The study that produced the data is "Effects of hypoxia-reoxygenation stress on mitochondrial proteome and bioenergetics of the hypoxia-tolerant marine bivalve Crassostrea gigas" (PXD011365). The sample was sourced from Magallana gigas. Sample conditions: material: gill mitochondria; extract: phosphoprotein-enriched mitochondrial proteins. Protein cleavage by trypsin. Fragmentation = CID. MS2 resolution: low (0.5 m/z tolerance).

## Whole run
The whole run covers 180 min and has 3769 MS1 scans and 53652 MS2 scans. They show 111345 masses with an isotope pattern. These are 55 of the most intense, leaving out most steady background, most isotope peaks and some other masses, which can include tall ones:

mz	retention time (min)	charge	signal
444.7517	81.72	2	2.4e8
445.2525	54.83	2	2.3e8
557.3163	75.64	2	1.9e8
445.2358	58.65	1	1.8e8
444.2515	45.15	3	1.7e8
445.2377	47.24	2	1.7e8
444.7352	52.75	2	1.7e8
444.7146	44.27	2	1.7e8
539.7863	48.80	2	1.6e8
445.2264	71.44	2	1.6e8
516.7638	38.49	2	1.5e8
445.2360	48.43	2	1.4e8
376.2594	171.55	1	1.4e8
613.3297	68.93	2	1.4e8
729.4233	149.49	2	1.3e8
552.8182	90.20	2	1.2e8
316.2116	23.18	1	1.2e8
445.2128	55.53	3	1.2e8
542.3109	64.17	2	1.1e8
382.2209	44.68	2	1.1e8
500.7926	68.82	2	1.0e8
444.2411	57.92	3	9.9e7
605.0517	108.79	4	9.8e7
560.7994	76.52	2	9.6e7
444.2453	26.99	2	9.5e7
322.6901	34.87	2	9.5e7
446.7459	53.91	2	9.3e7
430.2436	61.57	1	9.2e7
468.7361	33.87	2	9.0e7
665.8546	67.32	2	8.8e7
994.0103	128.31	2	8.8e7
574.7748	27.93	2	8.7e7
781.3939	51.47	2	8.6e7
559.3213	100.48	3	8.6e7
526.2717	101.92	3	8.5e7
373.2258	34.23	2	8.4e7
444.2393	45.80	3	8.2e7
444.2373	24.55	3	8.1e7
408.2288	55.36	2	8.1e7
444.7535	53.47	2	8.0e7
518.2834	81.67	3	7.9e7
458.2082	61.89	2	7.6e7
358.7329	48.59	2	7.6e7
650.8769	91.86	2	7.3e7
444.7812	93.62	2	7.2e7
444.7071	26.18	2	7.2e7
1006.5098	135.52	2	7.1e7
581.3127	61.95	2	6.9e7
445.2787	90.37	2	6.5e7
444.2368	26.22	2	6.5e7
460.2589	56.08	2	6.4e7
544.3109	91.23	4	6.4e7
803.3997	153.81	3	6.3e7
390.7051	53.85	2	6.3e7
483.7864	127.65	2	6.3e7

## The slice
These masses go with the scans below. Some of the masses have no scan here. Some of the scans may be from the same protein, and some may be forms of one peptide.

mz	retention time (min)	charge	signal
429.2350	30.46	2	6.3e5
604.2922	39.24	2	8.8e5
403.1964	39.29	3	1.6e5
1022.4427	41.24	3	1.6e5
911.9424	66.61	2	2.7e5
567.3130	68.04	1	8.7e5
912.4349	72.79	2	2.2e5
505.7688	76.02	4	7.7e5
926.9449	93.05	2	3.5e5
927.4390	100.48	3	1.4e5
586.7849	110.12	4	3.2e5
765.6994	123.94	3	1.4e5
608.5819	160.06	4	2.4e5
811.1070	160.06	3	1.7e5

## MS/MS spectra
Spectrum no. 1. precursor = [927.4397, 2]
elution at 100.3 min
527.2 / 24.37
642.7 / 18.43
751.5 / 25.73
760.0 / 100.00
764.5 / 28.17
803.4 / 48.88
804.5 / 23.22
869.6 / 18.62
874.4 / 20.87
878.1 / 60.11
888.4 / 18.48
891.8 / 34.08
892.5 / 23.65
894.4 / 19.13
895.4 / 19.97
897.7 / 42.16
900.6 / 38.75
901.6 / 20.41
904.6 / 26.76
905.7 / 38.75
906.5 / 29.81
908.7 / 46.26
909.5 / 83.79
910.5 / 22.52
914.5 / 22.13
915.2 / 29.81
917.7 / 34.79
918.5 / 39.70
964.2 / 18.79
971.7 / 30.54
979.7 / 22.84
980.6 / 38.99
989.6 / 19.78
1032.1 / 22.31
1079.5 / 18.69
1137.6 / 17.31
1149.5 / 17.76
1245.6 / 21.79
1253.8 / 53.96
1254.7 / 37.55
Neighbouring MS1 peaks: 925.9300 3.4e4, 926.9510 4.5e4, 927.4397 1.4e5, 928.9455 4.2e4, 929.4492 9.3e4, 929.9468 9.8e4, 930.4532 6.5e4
Matched peaks:
905.7 → y7
878.1 → y15++
888.4 → y7-NH3
989.6 → y8-NH3
918.5 → prec-H2O++
Possible peptides:
* VVSDWSSSTTWN[Deamidated]QSIR, probability 20%
* VVSDWSSSTTWNQ[Deamidated]SIR, probability 10%
* C[Carbamidomethyl]SPYTVDVGDKSQIER, probability 5%
* something else, probability 65%

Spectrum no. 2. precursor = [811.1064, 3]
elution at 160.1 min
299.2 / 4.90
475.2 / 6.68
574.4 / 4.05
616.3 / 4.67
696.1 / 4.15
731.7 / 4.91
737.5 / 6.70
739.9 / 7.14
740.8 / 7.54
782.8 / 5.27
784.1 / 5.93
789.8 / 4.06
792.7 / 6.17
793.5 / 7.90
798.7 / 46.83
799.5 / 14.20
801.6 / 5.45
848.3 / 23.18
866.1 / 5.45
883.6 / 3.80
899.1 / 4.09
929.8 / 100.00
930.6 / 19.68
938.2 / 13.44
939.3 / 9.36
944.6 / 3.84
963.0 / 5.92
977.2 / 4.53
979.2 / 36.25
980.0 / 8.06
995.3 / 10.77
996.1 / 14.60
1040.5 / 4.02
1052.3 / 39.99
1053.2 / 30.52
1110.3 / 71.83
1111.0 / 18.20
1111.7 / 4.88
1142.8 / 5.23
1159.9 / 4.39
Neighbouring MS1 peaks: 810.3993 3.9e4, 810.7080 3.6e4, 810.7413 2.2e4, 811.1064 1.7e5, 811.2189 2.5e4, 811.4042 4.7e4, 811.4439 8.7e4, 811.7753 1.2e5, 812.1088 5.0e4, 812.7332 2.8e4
Matched peaks:
798.7 → y13++
848.3 → y14++ +V
929.8 → y15++ +Y
979.2 → y16++ +V
1052.3 → y17++ +F
1110.3 → y18++ +D
1159.9 → y19++ +V
475.2 → b4
574.4 → b5 +V
737.5 → b6 +Y
Possible peptides:
* IVDFVYVPSHIEHILFEVFK, probability 90%

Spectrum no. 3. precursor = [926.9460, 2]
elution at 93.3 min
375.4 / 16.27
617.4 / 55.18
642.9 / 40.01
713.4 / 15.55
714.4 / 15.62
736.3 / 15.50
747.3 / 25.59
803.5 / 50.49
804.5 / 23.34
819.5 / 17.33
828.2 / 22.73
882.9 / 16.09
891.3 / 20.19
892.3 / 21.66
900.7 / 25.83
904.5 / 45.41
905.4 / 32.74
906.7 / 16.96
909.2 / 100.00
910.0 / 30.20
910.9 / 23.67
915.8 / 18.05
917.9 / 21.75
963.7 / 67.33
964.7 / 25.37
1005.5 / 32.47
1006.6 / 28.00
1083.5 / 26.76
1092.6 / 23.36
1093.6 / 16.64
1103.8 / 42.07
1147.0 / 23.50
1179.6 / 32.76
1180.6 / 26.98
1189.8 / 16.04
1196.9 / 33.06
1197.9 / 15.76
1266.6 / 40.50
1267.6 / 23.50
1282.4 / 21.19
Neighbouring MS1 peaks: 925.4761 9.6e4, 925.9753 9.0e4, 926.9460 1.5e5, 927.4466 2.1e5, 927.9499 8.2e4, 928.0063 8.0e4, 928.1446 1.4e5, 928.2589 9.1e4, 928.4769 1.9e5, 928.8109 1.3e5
Matched peaks:
375.4 → y3 +SIR
617.4 → y5 +NQ
803.5 → y6 +W
904.5 → y7 +T
1005.5 → y8 +T
1092.6 → y9 +S
1179.6 → y10 +S
1266.6 → y11 +S
828.2 → y14++ +SDW
917.9 → prec-H2O++
804.5 → y6 13C
905.4 → y7 13C
1093.6 → y9 13C
1180.6 → y10 13C
1267.6 → y11 13C
Possible peptides:
* VVSDWSSSTTWNQSIR, probability 99%

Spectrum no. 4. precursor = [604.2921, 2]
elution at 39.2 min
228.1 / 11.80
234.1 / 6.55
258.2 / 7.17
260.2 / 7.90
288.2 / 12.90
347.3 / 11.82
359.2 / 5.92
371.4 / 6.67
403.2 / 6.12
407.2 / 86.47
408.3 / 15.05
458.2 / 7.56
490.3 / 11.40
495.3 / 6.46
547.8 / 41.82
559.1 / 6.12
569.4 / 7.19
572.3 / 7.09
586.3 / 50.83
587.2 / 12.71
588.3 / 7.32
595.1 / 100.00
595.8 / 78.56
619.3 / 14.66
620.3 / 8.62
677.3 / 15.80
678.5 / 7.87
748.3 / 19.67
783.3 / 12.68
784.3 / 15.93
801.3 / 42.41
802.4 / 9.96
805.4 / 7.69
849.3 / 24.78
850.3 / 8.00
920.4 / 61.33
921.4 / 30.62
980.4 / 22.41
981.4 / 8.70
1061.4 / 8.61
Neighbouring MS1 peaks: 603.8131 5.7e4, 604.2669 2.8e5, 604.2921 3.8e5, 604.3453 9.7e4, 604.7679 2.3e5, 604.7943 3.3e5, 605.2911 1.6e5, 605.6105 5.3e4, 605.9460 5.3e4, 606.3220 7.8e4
Matched peaks:
407.2 → y3 +PYK
620.3 → y6 +GGV
677.3 → y7 +G
805.4 → y8 +Q
920.4 → y9 +D
547.8 → y10++ +C[Propionamide]
288.2 → b2 +LC[Propionamide]
801.3 → b8
1061.4 → b10 +PY
783.3 → b8-H2O
784.3 → b8-NH3
260.2 → a2
595.1 → prec-H2O++
408.3 → y3 13C
678.5 → y7 13C
802.4 → b8 13C
921.4 → y9 13C
Possible peptides:
* LC[Propionamide]DQGGGVPYK, probability 90%

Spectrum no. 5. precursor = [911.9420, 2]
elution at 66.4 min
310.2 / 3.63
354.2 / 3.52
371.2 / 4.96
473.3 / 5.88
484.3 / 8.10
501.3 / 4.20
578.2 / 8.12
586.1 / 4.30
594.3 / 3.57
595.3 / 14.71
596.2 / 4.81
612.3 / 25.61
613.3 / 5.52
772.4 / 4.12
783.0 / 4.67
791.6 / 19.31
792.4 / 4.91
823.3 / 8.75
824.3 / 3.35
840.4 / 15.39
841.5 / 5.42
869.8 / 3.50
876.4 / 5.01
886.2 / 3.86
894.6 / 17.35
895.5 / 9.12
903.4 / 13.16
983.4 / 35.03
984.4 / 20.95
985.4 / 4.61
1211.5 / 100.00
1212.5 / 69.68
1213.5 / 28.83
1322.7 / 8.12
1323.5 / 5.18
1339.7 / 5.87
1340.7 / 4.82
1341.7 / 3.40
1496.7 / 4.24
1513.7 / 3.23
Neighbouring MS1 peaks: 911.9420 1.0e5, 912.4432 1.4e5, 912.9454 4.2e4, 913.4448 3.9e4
Matched peaks:
310.2 → y2 +YK
473.3 → y3 +Y
772.4 → y6 +GEL
983.4 → y8 +PN
1211.5 → y10 +PM
1339.7 → y11 +Q
791.6 → y13++ +NQ
484.3 → b4
612.3 → b5 +Q
840.4 → b7 +PM
1513.7 → b13
594.3 → b5-H2O
595.3 → b5-NH3
823.3 → b7-NH3
1496.7 → b13-NH3
1322.7 → y11-NH3 or a12
596.2 → b5-NH3 13C
613.3 → b5 13C
824.3 → b7-NH3 13C
841.5 → b7 13C
984.4 → y8 13C
1212.5 → y10 13C
1340.7 → y11 13C
Possible peptides:
* LQNQQPMPNGELYYK, probability 99%

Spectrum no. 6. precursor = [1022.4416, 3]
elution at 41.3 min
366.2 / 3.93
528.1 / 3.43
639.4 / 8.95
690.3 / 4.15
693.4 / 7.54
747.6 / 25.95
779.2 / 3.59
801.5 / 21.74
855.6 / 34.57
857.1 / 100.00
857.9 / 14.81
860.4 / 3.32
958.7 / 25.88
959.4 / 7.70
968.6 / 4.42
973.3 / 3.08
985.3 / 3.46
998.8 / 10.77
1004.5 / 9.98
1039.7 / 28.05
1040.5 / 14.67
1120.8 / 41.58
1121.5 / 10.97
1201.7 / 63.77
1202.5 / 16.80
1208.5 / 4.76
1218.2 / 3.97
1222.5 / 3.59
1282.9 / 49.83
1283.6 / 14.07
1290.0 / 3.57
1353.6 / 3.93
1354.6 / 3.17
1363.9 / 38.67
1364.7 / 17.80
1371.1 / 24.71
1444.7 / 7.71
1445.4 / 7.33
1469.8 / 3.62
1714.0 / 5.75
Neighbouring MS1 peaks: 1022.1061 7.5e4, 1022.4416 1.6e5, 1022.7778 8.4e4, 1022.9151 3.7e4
Matched peaks: none
Possible peptides: none found

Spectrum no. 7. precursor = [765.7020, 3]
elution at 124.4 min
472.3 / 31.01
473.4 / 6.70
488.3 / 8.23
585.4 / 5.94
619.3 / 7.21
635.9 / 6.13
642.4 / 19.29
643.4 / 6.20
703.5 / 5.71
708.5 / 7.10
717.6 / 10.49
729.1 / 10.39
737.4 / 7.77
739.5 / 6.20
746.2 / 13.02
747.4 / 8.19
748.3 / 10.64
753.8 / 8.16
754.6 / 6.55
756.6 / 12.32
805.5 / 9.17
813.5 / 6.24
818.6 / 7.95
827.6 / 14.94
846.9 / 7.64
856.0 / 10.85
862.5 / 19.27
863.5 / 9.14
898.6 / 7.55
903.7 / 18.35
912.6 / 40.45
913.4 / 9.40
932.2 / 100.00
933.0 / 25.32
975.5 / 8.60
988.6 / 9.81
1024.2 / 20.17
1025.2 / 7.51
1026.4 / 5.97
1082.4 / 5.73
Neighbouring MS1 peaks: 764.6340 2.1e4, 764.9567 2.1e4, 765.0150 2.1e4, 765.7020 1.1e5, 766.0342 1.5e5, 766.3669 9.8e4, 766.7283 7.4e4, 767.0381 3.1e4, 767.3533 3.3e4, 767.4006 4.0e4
Matched peaks:
472.3 → y4
585.4 → y5 +L
642.4 → y6 +G
805.5 → y7 +Y
862.5 → y8 +G
1082.4 → y10 +GY
898.6 → b9
635.9 → b13++
717.6 → b14++ +Y
746.2 → b15++ +G
912.6 → b18++ +YGL
708.5 → b14-H2O++
903.7 → b18-H2O++
473.4 → y4 13C
863.5 → y8 13C
Possible peptides:
* FAHDN[Deamidated]GPASLMAGYGYGLPLSR, probability 65%
* something else, probability 35%

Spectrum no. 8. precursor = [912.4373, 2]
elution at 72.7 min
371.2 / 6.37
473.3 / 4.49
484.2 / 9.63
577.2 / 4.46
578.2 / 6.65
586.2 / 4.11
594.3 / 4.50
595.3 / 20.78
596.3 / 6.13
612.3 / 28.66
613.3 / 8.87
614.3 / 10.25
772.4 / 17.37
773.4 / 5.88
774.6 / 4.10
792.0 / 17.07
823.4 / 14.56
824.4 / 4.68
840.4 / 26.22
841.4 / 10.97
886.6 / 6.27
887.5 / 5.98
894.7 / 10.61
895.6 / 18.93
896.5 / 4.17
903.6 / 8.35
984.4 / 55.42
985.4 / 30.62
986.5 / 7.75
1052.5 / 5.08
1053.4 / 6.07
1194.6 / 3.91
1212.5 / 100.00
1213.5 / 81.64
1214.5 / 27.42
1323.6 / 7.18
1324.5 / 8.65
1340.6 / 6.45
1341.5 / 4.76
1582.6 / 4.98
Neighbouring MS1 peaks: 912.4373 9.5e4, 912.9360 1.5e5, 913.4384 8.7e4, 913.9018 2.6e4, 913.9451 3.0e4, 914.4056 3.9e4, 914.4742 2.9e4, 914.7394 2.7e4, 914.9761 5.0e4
Relative to scan 5, the neutral mass is about 0.99 Da heavier. Recurring here: scan 5's b4, b5, b7, y3, y6 and y13++.
Matched peaks:
473.3 → y3 +YYK
586.2 → y4 +L
772.4 → y6 +GE
984.4 → y8 +PN[Deamidated]
1212.5 → y10 +PM
1340.6 → y11 +Q
1582.6 → y13 +NQ
792.0 → y13++
484.2 → b4
612.3 → b5 +Q
840.4 → b7 +PM
1052.5 → b9 +PN[Deamidated]
1194.6 → y10-H2O
594.3 → b5-H2O
595.3 → b5-NH3
823.4 → b7-NH3
903.6 → prec-H2O++
596.3 → b5-NH3 13C
613.3 → b5 13C
773.4 → y6 13C
824.4 → b7-NH3 13C
841.4 → b7 13C
985.4 → y8 13C
1213.5 → y10 13C
1341.5 → y11 13C
Possible peptides:
* LQNQQPMPN[Deamidated]GELYYK, probability 98%

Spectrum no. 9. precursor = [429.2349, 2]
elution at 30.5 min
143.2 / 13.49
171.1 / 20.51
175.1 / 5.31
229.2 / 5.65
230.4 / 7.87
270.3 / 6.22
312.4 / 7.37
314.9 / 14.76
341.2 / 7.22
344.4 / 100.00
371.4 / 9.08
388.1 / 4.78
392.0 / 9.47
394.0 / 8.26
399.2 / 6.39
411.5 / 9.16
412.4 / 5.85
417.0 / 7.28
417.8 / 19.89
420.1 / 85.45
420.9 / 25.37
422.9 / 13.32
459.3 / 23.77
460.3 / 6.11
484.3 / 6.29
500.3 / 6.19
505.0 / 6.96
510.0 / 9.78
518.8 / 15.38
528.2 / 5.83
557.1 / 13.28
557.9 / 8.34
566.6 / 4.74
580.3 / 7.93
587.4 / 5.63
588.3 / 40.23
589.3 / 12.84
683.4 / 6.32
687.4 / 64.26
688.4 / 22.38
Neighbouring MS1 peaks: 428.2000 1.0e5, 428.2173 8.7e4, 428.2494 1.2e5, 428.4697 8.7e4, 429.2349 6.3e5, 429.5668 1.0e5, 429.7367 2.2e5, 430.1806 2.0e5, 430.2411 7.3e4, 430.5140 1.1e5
Matched peaks:
175.1 → y1 +R
459.3 → y3 +FH
588.3 → y4 +E
687.4 → y5 +V
344.4 → y5++
394.0 → y6++ +V
171.1 → b2 +AV
270.3 → b3 +V
399.2 → b4 +E
683.4 → b6 +FH
143.2 → a2
420.1 → prec-H2O++
460.3 → y3 13C
589.3 → y4 13C
688.4 → y5 13C
Possible peptides:
* AVVEFHR, probability 98%

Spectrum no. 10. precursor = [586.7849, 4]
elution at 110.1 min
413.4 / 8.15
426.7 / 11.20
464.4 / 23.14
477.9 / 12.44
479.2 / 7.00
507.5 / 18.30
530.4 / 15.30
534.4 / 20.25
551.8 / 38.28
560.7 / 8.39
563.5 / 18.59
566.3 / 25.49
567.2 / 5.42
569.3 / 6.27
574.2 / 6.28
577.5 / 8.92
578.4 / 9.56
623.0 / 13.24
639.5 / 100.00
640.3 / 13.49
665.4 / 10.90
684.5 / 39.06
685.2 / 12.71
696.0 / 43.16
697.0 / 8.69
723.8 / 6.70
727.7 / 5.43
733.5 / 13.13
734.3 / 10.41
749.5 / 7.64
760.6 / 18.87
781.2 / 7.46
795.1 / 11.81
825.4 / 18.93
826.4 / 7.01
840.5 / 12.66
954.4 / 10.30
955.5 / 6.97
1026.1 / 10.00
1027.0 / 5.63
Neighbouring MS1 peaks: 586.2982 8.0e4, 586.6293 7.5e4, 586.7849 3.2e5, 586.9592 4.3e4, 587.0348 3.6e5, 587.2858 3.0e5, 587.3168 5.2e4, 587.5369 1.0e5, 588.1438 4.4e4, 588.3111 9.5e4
Matched peaks:
479.2 → y4
566.3 → y5 +S
665.4 → y6 +V
825.4 → y7 +C[Carbamidomethyl]
413.4 → y7++
954.4 → y8 +E
477.9 → y8++
534.4 → y9++ +I
639.5 → b11++
426.7 → b11+++
696.0 → b12++ +I
760.6 → b13++ +E
507.5 → b13+++
840.5 → b14++ +C[Carbamidomethyl]
623.0 → b16+++ +VS
1026.1 → b18++ +NA
684.5 → b18+++
733.5 → b19+++ +F
464.4 → b12+++ or b4
567.2 → y5 13C
826.4 → y7 13C
955.5 → y8 13C
Possible peptides:
* RIGHIDPNC[Carbamidomethyl]DVIEC[Carbamidomethyl]VSNAFK, probability 99%

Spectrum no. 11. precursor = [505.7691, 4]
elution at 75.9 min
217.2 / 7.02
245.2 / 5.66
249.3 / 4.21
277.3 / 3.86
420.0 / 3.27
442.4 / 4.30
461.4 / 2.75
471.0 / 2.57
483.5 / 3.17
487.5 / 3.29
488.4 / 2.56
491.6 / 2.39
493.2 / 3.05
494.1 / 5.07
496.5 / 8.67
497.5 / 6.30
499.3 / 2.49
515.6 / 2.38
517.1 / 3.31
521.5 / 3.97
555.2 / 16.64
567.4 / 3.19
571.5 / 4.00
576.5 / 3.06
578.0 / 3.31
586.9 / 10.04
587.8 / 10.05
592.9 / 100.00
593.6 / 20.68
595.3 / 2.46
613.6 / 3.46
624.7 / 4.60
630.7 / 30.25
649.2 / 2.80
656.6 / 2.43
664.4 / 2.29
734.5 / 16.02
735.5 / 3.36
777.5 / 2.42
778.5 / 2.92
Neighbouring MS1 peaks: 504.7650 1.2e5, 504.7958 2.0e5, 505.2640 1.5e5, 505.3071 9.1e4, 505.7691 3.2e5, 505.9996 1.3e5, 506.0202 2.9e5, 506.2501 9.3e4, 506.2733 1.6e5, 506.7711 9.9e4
Matched peaks:
613.6 → y11++
630.7 → y17+++
245.2 → b2 +ML
586.9 → y16-H2O+++
777.5 → b7-H2O
778.5 → b7-NH3
217.2 → a2
555.2 → y15+++ or b10-H2O++
Possible peptides:
* MLLTQHAALFGNISNHPR, probability 75%
* RLVQSGVEDC[Carbamidomethyl]VLALGFEK, probability 10%
* something else, probability 15%
The fragments do not clearly separate these candidates.

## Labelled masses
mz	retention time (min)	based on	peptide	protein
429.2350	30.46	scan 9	AVVEFHR	Protein-serine/threonine kinase (K1RCH3)
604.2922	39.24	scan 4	LC[Propionamide]DQGGGVPYK	Protein-serine/threonine kinase (K1RCH3)
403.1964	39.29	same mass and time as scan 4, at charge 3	LC[Propionamide]DQGGGVPYK	Protein-serine/threonine kinase (K1RCH3)
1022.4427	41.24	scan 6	not assigned	-
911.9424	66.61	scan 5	LQNQQPMPNGELYYK	Mitochondrial glutamate carrier 2 (A0A8W8J0Q8)
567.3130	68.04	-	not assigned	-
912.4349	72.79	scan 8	LQNQQPMPN[Deamidated]GELYYK	Mitochondrial glutamate carrier 2 (A0A8W8J0Q8)
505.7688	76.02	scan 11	MLLTQHAALFGNISNHPR (uncertain)	Protein-serine/threonine kinase (K1RCH3), if the peptide is right
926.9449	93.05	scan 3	VVSDWSSSTTWNQSIR	Protein-serine/threonine kinase (K1RCH3)
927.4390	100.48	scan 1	VVSDWSSSTTWN[Deamidated]QSIR (only a guess)	Protein-serine/threonine kinase (K1RCH3), if the peptide is right
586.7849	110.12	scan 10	RIGHIDPNC[Carbamidomethyl]DVIEC[Carbamidomethyl]VSNAFK	Protein-serine/threonine kinase (K1RCH3)
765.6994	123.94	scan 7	FAHDN[Deamidated]GPASLMAGYGYGLPLSR (uncertain)	Protein-serine/threonine kinase (K1RCH3), if the peptide is right
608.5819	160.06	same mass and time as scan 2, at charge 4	IVDFVYVPSHIEHILFEVFK	Protein-serine/threonine kinase (K1RCH3)
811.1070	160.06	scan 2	IVDFVYVPSHIEHILFEVFK	Protein-serine/threonine kinase (K1RCH3)

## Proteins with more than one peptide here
- Scans 2, 3, 4, 9 and 10: 5 peptides of Protein-serine/threonine kinase (CGI_10016563, K1RCH3, Magallana gigas). These scans cover residues 185-204, 230-249, 254-260, 283-293 and 401-416 of its 438 residues. Scans 1, 7 and 11 may belong here too.